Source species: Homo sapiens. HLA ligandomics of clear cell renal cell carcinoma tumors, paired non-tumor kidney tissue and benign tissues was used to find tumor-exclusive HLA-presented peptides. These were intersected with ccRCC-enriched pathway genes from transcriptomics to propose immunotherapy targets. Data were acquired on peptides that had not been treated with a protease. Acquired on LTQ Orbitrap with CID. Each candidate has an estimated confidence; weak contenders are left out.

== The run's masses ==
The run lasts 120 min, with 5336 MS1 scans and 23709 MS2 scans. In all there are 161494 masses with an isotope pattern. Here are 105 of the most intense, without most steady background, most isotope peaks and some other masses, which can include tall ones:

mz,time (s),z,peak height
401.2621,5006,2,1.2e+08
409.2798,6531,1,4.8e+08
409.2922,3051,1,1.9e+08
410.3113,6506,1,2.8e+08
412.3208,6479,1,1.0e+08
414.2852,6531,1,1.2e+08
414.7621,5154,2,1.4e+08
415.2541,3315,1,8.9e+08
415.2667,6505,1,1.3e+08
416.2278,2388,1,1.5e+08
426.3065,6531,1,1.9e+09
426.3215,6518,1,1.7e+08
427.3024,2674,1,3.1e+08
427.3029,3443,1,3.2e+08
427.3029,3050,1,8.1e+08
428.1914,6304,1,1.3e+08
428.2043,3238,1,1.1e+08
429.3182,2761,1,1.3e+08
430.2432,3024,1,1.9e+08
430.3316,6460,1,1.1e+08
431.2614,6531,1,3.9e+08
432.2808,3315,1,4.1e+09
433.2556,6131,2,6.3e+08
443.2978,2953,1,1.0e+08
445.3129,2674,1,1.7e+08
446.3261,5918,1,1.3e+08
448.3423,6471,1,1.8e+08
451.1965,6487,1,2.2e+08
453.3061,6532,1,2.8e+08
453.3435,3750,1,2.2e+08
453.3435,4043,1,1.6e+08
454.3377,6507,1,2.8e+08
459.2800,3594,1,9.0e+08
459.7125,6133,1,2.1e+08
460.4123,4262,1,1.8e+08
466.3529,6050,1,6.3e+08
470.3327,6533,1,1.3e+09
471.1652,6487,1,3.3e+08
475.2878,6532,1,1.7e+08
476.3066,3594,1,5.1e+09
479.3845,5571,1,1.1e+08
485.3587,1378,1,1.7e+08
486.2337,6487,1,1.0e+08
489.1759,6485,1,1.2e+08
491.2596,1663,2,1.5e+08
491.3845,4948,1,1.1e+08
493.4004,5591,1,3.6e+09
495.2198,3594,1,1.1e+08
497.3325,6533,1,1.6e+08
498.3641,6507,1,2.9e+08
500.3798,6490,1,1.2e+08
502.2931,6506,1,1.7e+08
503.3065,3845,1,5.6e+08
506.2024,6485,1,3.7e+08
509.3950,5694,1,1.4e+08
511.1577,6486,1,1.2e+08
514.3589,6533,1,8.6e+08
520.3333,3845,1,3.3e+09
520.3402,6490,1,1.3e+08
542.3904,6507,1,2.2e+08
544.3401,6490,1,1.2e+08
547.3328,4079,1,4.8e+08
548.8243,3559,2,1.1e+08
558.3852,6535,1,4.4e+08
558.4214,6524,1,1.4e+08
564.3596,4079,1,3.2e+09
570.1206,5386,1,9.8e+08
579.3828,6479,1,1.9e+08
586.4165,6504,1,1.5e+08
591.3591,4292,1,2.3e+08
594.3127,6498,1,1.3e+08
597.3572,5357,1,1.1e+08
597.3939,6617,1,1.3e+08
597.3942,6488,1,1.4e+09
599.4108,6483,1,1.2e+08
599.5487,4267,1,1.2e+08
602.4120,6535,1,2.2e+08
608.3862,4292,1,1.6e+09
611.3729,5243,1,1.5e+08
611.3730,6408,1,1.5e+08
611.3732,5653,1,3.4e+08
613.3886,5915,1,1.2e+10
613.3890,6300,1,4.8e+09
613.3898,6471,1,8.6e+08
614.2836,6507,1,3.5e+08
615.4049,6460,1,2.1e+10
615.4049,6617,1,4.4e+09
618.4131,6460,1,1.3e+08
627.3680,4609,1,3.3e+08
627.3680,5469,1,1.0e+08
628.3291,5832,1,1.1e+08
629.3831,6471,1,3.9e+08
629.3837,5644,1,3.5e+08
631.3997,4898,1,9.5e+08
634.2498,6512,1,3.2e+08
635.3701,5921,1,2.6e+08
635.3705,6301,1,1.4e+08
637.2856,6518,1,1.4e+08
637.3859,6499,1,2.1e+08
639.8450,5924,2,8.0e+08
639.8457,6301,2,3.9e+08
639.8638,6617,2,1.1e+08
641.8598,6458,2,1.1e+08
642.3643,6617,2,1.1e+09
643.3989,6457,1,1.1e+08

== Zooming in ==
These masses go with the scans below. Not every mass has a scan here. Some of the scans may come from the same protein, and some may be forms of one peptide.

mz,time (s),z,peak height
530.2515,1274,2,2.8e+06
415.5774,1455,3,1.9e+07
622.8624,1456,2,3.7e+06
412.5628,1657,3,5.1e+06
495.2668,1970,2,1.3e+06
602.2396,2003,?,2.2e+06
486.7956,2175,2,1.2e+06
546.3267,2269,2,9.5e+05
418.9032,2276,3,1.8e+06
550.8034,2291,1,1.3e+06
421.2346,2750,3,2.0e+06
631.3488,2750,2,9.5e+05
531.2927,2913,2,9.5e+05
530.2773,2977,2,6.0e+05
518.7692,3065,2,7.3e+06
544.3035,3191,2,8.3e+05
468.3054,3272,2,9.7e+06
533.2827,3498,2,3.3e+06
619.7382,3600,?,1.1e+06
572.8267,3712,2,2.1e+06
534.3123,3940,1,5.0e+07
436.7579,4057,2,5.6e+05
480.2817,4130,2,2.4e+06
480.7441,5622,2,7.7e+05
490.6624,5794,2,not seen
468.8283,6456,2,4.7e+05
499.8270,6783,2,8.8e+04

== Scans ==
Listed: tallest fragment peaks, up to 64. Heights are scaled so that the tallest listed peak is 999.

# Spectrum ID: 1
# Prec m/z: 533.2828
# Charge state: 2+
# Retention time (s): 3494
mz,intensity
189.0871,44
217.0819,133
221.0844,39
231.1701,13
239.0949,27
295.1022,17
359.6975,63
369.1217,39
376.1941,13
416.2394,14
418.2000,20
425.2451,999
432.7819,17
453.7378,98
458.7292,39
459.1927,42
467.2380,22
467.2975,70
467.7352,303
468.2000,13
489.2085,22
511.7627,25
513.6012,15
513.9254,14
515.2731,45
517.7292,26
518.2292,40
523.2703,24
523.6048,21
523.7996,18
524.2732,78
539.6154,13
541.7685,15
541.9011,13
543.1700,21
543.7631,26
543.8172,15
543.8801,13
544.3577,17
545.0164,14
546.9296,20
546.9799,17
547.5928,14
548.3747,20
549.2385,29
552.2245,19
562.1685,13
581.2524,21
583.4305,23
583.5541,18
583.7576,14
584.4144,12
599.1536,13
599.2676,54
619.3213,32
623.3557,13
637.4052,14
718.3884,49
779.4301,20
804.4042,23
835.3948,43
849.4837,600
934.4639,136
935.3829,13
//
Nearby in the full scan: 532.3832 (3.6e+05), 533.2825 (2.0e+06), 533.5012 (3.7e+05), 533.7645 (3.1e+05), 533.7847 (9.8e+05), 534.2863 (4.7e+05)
Candidate: SEPDAVHVVL (very strong)
Interpreted peaks: a2 (189.0871); b2 (217.0819); y2 (231.1701); y8-18^2+ (416.2394); b8^2+ (418.2000); y8^2+ (425.2451); b9-18^2+ (458.7292); y4 (467.2975); b9^2+ (467.7352); p-18^2+ (524.2732); b6-18 (581.2524); b6 (599.2676); internal PDAVHV (619.3213); y6 (637.4052); b8 (835.3948); y8 (849.4837); b9 (934.4639)

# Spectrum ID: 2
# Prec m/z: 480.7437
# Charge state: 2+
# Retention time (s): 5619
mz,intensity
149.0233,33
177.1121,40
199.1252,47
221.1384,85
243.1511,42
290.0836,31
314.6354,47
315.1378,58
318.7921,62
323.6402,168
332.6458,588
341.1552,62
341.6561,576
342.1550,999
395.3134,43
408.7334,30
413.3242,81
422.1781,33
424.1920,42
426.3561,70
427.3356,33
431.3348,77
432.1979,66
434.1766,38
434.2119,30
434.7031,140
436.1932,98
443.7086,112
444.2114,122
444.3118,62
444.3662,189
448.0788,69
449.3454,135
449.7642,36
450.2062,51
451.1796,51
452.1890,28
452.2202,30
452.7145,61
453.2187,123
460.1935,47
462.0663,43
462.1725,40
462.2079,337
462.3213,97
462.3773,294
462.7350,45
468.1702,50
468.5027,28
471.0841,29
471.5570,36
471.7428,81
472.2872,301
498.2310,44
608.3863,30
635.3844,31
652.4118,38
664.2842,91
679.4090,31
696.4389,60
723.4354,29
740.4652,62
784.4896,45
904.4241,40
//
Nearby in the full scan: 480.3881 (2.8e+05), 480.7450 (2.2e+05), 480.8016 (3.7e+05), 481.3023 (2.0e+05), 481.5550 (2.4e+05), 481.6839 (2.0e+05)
Candidate: no reliable match

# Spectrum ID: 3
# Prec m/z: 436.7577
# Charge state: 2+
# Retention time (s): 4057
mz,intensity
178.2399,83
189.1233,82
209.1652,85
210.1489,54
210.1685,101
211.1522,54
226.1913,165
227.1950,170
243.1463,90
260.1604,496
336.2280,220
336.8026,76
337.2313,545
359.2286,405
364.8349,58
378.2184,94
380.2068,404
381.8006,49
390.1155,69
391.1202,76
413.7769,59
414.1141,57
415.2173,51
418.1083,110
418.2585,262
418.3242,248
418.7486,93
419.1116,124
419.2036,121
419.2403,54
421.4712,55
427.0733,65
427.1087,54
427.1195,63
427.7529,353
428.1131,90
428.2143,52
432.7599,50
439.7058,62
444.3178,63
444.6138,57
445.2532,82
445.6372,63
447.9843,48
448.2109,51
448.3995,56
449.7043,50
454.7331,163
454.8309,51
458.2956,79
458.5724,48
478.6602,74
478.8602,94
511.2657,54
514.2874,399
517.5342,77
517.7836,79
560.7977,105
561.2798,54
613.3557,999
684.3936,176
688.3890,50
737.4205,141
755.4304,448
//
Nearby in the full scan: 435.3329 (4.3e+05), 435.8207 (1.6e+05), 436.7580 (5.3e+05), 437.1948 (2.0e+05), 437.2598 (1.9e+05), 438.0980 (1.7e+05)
Candidate: ALTEVVAAV (very strong)
Interpreted peaks: y2 (189.1233); y3 (260.1604); y4 (359.2286); b4 (415.2173); p-18^2+ (427.7529); y5 (458.2956); b5 (514.2874); b6 (613.3557); b7 (684.3936); y7 (688.3890); b8-18 (737.4205); b8 (755.4304)

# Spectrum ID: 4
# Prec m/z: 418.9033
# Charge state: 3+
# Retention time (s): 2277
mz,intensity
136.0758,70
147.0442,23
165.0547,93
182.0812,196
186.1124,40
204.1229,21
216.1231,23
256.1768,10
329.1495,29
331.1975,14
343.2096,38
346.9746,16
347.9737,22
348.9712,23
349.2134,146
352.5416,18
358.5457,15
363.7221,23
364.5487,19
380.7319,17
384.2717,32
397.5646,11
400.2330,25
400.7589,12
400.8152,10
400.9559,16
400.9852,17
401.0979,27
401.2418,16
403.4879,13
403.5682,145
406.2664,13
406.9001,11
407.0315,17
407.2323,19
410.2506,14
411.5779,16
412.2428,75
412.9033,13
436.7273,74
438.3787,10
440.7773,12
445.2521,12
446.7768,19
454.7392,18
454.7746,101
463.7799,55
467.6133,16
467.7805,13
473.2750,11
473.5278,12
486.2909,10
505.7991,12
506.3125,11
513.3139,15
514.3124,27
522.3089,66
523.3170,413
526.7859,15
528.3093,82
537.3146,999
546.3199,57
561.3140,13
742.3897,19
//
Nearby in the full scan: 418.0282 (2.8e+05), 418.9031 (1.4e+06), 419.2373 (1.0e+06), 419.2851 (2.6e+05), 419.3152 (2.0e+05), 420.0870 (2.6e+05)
Candidate: RVKEGRLSFY (very strong)
Interpreted peaks: immonium Y (136.0758); y1 (182.0812); b2 (256.1768); y2 (329.1495); b6^2+ (363.7221); b3 (384.2717); p-18^3+ (412.9033); b8-18^2+ (454.7746); b8^2+ (463.7799); b4 (513.3139); b9-18^2+ (528.3093); b9^2+ (537.3146); y6 (742.3897)

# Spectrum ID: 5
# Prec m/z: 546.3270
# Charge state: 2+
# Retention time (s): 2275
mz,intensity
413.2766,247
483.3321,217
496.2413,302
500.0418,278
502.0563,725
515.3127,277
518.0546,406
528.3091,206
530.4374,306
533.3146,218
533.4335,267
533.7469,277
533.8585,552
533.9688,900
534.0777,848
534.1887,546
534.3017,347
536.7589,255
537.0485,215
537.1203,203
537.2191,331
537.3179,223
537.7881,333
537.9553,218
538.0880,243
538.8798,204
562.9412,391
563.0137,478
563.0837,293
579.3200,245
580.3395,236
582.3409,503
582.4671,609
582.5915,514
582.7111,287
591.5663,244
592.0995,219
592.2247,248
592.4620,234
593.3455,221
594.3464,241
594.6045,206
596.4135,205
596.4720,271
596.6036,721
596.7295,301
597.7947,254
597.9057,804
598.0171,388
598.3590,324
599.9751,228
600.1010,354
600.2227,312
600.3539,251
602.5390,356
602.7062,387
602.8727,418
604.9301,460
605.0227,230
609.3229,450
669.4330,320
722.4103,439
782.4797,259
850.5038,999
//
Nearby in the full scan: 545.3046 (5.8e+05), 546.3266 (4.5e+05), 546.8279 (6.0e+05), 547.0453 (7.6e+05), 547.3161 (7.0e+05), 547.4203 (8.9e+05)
Candidate: IQKIIGEKY (strong)
Interpreted peaks: b4 (483.3321); y4 (496.2413); p-18^2+ (537.3179); b5 (596.4135); y5 (609.3229); y6 (722.4103); b7 (782.4797); y7 (850.5038)

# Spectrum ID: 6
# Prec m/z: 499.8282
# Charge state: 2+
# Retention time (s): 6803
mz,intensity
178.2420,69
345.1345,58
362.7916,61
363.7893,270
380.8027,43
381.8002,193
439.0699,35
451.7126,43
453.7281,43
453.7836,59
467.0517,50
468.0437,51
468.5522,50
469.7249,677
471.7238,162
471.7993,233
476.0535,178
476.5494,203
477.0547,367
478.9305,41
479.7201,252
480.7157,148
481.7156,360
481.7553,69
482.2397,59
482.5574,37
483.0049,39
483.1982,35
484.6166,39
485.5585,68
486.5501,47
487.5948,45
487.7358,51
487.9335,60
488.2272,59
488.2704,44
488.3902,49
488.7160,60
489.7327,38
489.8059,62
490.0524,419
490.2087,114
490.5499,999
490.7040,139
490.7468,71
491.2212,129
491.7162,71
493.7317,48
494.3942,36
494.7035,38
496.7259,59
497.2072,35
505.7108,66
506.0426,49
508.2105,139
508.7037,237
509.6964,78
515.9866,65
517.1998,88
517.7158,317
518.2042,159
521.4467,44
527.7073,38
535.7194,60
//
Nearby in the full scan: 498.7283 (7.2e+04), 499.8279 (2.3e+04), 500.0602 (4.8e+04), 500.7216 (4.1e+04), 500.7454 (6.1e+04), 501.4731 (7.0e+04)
Candidate: no reliable match

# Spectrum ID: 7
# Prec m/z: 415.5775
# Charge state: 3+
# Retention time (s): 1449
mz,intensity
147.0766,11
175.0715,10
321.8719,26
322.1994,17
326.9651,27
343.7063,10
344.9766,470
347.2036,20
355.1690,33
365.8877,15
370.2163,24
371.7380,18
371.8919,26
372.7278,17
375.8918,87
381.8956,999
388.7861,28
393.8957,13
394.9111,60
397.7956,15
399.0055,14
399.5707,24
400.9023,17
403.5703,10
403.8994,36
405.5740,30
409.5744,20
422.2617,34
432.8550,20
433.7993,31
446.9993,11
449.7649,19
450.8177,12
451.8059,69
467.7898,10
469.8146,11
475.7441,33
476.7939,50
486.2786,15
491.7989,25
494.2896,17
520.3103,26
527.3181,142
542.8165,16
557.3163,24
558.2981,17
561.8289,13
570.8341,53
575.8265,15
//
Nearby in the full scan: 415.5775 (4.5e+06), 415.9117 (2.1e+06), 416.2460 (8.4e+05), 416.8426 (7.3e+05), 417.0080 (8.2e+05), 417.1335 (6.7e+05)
Candidate: SSARVGLARART (strong)
Interpreted peaks: a2 (147.0766); b2 (175.0715); y3 (347.2036); y7^2+ (372.7278); p-18^3+ (409.5744); y8^2+ (422.2617); b9^2+ (449.7649); y4-17 (486.2786); y9-17^2+ (491.7989); y10-17^2+ (527.3181); y5-17 (557.3163); b6 (558.2981); y11-17^2+ (570.8341)

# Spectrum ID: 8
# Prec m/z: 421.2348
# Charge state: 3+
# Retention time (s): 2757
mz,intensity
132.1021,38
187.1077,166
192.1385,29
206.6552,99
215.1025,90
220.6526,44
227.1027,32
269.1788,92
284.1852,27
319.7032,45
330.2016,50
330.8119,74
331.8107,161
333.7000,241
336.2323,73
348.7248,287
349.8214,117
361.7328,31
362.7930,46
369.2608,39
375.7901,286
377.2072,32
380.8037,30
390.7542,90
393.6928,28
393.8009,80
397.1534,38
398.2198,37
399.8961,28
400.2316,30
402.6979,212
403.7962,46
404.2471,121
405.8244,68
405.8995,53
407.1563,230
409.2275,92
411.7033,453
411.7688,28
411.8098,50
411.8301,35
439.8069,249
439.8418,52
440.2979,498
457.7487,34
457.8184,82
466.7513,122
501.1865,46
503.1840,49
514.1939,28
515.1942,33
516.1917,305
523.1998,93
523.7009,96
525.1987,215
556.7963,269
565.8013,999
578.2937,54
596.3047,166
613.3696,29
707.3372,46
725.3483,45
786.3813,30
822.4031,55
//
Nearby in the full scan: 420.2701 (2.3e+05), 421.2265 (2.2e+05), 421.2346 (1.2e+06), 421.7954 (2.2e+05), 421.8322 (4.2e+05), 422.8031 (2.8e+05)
Candidate: LRVAPEEHPTL (very strong)
Interpreted peaks: y1 (132.1021); b4^2+ (220.6526); internal PE (227.1027); b5^2+ (269.1788); y3 (330.2016); b6^2+ (333.7000); b3 (369.2608); b7^2+ (398.2198); y7-18^2+ (402.6979); y7^2+ (411.7033); b4 (440.2979); b8-18^2+ (457.7487); b8^2+ (466.7513); b10-18^2+ (556.7963); b10^2+ (565.8013); y5-18 (578.2937); y5 (596.3047); y6-18 (707.3372); y6 (725.3483); y7 (822.4031)

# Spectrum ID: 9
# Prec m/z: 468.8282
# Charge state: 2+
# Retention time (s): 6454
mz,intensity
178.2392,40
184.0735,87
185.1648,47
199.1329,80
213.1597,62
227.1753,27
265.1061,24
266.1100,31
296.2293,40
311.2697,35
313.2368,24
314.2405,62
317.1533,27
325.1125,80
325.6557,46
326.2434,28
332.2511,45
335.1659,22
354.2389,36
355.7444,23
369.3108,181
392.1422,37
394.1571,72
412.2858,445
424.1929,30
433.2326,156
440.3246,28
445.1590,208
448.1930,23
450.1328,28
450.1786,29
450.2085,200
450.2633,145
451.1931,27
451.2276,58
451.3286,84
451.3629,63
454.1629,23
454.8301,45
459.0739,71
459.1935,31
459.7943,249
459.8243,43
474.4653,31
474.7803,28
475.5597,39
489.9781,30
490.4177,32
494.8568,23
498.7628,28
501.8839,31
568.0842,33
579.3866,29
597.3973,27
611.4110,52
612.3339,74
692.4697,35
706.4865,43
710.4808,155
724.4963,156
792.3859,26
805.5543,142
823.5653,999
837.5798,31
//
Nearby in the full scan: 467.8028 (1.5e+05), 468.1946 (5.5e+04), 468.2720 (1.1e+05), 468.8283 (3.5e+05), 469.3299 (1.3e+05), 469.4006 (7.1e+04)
Candidate: VILGVPLII (strong); else IVIAPVLLV (very weak)
Interpreted peaks, taking the likeliest candidate: a2 (185.1648); b2 (213.1597); y2-18 (227.1753); b3 (326.2434); p-18^2+ (459.8243); b6 (579.3866); y6 (611.4110); b7 (692.4697); y7 (724.4963); b8 (805.5543); y8 (837.5798)

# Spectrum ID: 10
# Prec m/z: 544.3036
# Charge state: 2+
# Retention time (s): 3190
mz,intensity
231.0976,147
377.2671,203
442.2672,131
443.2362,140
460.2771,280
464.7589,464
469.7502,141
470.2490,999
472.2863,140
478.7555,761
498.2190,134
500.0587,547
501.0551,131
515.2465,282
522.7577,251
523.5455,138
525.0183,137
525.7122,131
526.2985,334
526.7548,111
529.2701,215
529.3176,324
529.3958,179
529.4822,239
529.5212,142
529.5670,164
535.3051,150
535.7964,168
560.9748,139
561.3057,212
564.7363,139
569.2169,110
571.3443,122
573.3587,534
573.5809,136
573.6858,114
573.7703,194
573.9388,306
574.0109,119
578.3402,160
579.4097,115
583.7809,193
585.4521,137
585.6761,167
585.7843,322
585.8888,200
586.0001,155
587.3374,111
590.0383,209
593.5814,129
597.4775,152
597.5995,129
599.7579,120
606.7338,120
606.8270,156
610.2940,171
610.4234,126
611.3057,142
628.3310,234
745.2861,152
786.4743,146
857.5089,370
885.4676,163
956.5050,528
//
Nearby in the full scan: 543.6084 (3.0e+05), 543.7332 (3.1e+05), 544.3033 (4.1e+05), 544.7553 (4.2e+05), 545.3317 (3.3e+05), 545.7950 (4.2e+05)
Candidate: TEANVIKEAL (very strong)
Interpreted peaks: b2 (231.0976); y4-18 (442.2672); b8^2+ (443.2362); y4 (460.2771); b9-18^2+ (469.7502); b9^2+ (478.7555); b5-17 (498.2190); b5 (515.2465); y5 (573.3587); b6-17 (611.3057); b6 (628.3310); y7 (786.4743); y8 (857.5089); b8 (885.4676); b9 (956.5050)

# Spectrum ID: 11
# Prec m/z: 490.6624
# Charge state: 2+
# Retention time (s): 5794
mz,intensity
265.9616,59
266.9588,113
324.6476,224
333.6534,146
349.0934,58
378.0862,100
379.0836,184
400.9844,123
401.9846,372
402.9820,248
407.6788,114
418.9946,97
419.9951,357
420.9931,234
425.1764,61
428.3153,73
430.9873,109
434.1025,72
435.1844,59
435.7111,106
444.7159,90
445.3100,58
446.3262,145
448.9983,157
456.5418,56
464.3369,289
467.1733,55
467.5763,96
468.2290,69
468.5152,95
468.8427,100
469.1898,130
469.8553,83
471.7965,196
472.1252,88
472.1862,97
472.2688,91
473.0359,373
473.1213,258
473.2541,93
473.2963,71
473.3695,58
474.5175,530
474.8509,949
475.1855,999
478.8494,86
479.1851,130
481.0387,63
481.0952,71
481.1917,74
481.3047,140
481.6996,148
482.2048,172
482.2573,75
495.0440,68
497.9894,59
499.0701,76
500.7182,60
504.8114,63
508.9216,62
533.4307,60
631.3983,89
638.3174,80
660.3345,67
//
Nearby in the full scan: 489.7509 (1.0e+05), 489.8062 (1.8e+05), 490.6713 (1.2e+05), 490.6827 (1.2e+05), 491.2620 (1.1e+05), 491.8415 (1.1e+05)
Candidate: no confident match

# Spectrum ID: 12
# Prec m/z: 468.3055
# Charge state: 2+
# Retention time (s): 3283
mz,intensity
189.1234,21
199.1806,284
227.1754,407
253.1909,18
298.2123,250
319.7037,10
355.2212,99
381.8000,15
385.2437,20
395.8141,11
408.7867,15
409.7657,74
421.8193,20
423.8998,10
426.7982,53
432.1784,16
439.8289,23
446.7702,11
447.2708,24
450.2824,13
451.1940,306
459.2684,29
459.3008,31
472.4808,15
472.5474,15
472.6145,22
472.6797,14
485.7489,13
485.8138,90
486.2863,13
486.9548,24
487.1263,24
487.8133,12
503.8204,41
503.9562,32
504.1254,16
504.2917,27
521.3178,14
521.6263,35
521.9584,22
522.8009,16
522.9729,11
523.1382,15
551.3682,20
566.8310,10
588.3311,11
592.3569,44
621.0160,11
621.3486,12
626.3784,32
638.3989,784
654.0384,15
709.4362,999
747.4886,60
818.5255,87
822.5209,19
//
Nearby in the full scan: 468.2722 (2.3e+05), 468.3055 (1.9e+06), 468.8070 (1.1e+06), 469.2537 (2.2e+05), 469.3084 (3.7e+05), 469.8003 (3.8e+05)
Candidate: LLAPRPVAV (very strong)
Interpreted peaks: y2 (189.1234); a2 (199.1806); b2 (227.1754); b3 (298.2123); y6^2+ (319.7037); y7^2+ (355.2212); y4 (385.2437); b8^2+ (409.7657); internal PRPV (450.2824); p-18^2+ (459.3008); internal PRPVA (521.3178); b5 (551.3682); y6 (638.3989); y7 (709.4362); b7 (747.4886); b8 (818.5255); y8 (822.5209)

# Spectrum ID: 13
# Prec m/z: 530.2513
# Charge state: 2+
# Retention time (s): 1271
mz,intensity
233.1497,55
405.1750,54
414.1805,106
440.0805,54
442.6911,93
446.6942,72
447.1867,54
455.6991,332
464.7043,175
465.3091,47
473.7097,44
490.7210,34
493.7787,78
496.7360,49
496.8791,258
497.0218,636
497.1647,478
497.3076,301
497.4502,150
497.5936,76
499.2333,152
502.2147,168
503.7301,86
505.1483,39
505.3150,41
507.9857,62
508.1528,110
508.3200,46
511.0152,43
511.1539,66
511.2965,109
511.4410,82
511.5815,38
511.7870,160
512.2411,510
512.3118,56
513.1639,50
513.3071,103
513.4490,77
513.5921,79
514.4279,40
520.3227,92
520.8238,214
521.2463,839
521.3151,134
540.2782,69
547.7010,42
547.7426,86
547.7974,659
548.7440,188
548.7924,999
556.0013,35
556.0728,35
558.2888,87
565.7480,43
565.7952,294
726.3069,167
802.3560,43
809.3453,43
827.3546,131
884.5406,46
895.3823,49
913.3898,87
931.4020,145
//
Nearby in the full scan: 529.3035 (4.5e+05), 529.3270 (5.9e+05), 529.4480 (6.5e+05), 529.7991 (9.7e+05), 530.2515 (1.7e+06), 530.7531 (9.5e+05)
Candidate: KEEDSHTTL (very strong)
Interpreted peaks: y2 (233.1497); b7-18^2+ (405.1750); b7^2+ (414.1805); b8-18^2+ (455.6991); b8^2+ (464.7043); b4 (502.2147); p-18^2+ (521.2463); y5-18 (540.2782); y5 (558.2888); b6 (726.3069); y7 (802.3560); b7-18 (809.3453); b7 (827.3546); y8-18 (913.3898); y8 (931.4020)

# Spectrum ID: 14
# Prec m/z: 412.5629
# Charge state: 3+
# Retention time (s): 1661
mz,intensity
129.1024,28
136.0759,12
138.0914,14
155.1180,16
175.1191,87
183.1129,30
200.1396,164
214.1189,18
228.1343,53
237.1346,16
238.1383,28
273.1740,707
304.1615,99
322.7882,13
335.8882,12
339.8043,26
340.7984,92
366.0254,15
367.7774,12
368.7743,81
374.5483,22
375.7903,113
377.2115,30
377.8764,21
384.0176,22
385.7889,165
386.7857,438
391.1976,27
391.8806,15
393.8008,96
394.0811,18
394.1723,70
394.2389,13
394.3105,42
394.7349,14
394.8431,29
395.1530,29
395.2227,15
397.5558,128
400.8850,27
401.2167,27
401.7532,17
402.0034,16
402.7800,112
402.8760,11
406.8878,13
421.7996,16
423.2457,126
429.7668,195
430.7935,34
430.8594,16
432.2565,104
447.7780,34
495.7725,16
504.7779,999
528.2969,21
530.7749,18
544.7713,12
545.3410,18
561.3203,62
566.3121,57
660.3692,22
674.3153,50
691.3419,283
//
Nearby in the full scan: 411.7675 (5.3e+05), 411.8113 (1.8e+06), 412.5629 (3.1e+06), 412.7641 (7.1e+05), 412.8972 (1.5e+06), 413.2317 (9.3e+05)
Candidate: NLYGKDIKER (very strong)
Interpreted peaks: immonium Y (136.0759); y1 (175.1191); a2 (200.1396); b2 (228.1343); y4^2+ (273.1740); y2 (304.1615); y9^3+ (374.5483); b3 (391.1976); y6^2+ (394.7349); p-17^3+ (406.8878); y7^2+ (423.2457); y3 (432.2565); y8-18^2+ (495.7725); y8^2+ (504.7779); y4 (545.3410); y9^2+ (561.3203); y5 (660.3692); b6-17 (674.3153); b6 (691.3419)

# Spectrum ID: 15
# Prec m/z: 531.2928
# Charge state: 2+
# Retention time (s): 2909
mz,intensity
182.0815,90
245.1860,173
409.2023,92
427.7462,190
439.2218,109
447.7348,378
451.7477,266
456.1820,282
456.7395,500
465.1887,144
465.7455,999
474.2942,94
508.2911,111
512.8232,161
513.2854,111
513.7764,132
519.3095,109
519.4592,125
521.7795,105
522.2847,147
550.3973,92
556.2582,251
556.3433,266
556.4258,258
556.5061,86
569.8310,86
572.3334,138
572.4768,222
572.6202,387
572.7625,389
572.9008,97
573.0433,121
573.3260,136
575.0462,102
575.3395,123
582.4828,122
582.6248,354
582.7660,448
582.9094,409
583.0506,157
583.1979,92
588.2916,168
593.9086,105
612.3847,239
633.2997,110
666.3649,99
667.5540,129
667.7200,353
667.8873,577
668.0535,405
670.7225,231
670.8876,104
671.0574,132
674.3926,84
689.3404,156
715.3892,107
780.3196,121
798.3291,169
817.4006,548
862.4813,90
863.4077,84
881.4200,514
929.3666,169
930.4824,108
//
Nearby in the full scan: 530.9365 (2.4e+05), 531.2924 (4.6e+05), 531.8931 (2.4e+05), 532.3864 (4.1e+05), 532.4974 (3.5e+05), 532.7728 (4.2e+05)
Candidate: AQRMTTQLL (very strong)
Interpreted peaks: y2 (245.1860); b7^2+ (409.2023); b8-18^2+ (456.7395); b8^2+ (465.7455); y4 (474.2942); p-18^2+ (522.2847); y5 (575.3395); b5 (588.2916); b6 (689.3404); b7 (817.4006); y7 (862.4813); b8 (930.4824)

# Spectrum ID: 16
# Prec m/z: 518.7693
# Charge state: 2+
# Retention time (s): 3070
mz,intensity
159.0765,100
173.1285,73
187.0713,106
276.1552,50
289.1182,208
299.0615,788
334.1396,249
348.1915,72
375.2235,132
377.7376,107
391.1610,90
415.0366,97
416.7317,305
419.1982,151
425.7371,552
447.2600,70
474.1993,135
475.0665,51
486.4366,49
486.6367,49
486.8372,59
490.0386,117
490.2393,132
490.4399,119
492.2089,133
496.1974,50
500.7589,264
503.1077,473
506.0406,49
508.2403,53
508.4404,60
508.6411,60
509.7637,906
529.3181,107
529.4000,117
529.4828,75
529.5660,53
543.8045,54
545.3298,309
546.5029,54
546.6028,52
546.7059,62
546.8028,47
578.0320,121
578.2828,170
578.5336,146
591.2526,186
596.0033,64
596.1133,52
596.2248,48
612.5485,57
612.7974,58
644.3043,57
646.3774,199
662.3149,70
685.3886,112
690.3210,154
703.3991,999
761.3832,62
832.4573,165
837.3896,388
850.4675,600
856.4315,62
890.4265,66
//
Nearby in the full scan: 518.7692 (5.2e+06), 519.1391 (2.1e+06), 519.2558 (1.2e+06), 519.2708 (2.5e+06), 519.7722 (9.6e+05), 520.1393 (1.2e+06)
Candidate: DAFGTGIVEK (very strong)
Interpreted peaks: a2 (159.0765); b2 (187.0713); y2 (276.1552); b3 (334.1396); y3 (375.2235); b4 (391.1610); y8-18^2+ (416.7317); y8^2+ (425.7371); b5-18 (474.1993); b5 (492.2089); p-18^2+ (509.7637); y5 (545.3298); b7-18 (644.3043); y6 (646.3774); b7 (662.3149); y7-18 (685.3886); y7 (703.3991); b8 (761.3832); y8-18 (832.4573); y8 (850.4675); b9 (890.4265)
Apparently also in the isolation window: SLFVSNHAY [z=2] - b3 (348.1915); b4 (447.2600); y5 (591.2526); y6 (690.3210); y7 (837.3896); b8 (856.4315)

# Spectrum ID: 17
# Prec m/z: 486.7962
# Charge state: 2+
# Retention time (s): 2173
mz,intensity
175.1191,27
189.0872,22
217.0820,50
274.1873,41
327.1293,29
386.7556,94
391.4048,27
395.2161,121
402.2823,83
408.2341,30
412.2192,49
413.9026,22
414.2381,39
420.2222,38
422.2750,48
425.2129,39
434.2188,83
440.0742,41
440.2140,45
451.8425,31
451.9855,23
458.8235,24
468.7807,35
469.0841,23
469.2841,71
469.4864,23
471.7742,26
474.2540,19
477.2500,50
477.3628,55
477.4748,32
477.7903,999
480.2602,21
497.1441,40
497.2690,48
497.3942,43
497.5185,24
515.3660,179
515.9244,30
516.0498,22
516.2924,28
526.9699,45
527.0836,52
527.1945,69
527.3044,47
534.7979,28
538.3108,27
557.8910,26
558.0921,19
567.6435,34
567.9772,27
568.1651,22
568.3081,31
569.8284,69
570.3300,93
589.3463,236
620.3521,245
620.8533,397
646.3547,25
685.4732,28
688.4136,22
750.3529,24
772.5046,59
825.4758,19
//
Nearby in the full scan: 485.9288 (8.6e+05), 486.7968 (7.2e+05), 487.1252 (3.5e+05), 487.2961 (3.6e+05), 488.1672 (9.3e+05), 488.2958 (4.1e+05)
Candidate: EASGILKVR (very strong)
Interpreted peaks: y1 (175.1191); y2 (274.1873); b4-18 (327.1293); y7^2+ (386.7556); y3 (402.2823); y8^2+ (422.2750); b5-18 (440.2140); p-18^2+ (477.7903); y4 (515.3660); y6 (685.4732); y7 (772.5046)

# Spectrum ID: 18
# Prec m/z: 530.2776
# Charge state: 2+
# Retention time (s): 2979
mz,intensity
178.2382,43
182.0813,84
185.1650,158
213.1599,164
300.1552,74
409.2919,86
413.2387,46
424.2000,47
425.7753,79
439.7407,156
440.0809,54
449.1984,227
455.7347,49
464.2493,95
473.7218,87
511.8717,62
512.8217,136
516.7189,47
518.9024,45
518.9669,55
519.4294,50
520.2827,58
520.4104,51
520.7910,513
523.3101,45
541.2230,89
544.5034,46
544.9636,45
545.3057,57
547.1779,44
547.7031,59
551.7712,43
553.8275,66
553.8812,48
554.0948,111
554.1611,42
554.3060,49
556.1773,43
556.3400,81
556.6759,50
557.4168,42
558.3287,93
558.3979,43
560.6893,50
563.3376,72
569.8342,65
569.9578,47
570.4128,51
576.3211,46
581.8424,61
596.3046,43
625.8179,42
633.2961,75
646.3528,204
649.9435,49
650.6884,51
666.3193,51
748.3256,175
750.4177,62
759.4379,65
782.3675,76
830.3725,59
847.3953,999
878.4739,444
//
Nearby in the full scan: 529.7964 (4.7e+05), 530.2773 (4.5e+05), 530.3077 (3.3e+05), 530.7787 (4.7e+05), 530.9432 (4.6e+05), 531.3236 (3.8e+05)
Candidate: LVVDSHVQY (very strong)
Interpreted peaks: y1 (182.0813); a2 (185.1650); b2 (213.1599); y7^2+ (424.2000); b8^2+ (439.7407); y5 (633.2961); y6 (748.3256); b7 (750.4177); y7-17 (830.3725); y7 (847.3953); b8 (878.4739)

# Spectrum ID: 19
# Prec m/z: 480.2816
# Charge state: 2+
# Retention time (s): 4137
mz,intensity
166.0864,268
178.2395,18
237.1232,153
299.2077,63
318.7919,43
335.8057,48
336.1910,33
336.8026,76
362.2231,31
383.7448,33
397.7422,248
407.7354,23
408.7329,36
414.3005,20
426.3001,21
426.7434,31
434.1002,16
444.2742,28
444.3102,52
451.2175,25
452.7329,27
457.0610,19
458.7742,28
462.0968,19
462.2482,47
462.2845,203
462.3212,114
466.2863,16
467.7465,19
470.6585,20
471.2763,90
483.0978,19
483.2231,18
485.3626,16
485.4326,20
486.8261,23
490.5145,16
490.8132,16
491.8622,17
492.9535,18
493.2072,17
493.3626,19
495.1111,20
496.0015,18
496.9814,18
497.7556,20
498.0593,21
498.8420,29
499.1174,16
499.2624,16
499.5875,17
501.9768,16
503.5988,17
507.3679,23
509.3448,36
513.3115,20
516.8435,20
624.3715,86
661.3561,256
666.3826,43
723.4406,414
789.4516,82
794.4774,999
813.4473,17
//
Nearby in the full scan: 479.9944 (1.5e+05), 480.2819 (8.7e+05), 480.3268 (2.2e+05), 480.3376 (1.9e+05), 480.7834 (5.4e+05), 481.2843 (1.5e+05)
Candidate: GLKPLDVAF (very strong)
Interpreted peaks: y1 (166.0864); y2 (237.1232); b3 (299.2077); y3 (336.1910); b7^2+ (362.2231); b8^2+ (397.7422); y4 (451.2175); p-18^2+ (471.2763); b5 (509.3448); b6 (624.3715); y6 (661.3561); b7 (723.4406); y7 (789.4516); b8 (794.4774)

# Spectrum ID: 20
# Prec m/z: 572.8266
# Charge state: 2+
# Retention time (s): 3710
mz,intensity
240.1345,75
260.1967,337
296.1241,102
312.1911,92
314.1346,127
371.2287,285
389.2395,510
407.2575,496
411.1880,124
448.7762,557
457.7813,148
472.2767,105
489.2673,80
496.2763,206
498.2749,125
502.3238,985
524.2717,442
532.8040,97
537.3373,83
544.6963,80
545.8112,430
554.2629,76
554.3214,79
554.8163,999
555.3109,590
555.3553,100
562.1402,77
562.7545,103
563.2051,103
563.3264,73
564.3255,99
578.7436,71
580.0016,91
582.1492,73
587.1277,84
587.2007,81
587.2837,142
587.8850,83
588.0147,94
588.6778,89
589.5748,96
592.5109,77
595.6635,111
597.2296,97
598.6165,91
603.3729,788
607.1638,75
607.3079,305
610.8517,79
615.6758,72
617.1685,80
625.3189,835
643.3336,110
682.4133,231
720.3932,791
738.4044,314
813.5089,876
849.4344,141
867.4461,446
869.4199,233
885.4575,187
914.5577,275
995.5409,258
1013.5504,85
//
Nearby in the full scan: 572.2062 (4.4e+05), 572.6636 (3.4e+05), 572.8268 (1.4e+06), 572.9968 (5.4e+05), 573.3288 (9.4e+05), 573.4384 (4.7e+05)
Candidate: ETTPLTIEKL (very strong)
Interpreted peaks: y2 (260.1967); internal TPL (312.1911); b3-18 (314.1346); y3-18 (371.2287); y3 (389.2395); y7^2+ (407.2575); b4-18 (411.1880); y8-18^2+ (448.7762); y8^2+ (457.7813); internal TIEK (472.2767); b9-18^2+ (498.2749); y4 (502.3238); b5-18 (524.2717); internal PLTIE (554.3214); y5 (603.3729); b6-18 (625.3189); b6 (643.3336); internal PLTIEK (682.4133); b7-18 (738.4044); y7 (813.5089); b8-18 (867.4461); b8 (885.4575); y8 (914.5577); b9-18 (995.5409); b9 (1013.5504)

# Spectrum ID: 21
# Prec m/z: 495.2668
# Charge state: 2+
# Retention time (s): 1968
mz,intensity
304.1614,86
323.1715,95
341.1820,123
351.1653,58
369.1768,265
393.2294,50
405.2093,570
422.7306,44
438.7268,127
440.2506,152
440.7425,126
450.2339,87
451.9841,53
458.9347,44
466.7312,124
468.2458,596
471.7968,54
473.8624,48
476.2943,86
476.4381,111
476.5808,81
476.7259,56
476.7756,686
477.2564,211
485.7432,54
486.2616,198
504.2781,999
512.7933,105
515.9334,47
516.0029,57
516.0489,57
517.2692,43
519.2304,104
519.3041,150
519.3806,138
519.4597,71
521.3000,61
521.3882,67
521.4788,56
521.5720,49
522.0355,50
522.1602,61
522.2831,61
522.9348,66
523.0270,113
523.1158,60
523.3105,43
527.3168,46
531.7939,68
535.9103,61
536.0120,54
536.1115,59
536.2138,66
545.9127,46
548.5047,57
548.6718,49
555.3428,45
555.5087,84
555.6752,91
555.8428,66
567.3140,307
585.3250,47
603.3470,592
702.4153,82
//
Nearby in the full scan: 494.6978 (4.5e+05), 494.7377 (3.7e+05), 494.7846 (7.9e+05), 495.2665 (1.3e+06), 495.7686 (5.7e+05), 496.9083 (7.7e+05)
Candidate: EGTVVVTER (very strong)
Interpreted peaks: y2 (304.1614); b4-18 (369.1768); y7-18^2+ (393.2294); y3 (405.2093); b5-18 (468.2458); b5 (486.2616); y4 (504.2781); b6-18 (567.3140); b6 (585.3250); y5 (603.3470); y6 (702.4153)

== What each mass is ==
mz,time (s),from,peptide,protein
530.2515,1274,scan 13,KEEDSHTTL,PLPP1
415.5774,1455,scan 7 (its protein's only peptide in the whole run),SSARVGLARART,NAPSA (rests on one peptide)
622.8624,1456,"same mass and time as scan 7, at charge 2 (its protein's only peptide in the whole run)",SSARVGLARART,NAPSA (rests on one peptide)
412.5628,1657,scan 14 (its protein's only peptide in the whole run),NLYGKDIKER,GSTA1 (or a close relative) (rests on one peptide)
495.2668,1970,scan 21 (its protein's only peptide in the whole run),EGTVVVTER,DSG2 (rests on one peptide)
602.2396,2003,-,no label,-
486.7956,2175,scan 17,EASGILKVR,CASKIN2
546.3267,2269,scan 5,IQKIIGEKY,NOX4
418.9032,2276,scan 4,RVKEGRLSFY,PLPP1
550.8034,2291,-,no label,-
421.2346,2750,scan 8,LRVAPEEHPTL,ACTA1 (or a close relative)
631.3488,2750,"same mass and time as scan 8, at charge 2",LRVAPEEHPTL,ACTA1 (or a close relative)
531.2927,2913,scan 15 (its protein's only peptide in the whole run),AQRMTTQLL,FOLR1 (rests on one peptide)
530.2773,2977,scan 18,LVVDSHVQY,PRPF8
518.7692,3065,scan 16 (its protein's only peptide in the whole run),DAFGTGIVEK,SLC1A1 (rests on one peptide)
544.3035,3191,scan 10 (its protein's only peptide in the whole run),TEANVIKEAL,NCOA7 (rests on one peptide)
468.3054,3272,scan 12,LLAPRPVAV,CDKN1C
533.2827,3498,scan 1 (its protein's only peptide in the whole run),SEPDAVHVVL,GATD1 (rests on one peptide)
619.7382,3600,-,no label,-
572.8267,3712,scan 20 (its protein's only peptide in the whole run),ETTPLTIEKL,CCND3 (rests on one peptide)
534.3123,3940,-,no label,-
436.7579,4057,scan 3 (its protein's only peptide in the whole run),ALTEVVAAV,HAO2 (rests on one peptide)
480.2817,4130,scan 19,GLKPLDVAF,SEPTIN2
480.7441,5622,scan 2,no label,-
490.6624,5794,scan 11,no label,-
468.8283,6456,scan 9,VILGVPLII,-
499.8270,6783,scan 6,no label,-

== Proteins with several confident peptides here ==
- Scans 4 and 13: 2 peptides of Phospholipid phosphatase 1 (PLPP1, O14494). These scans cover residues 159-168 and 260-268 of its 284 residues.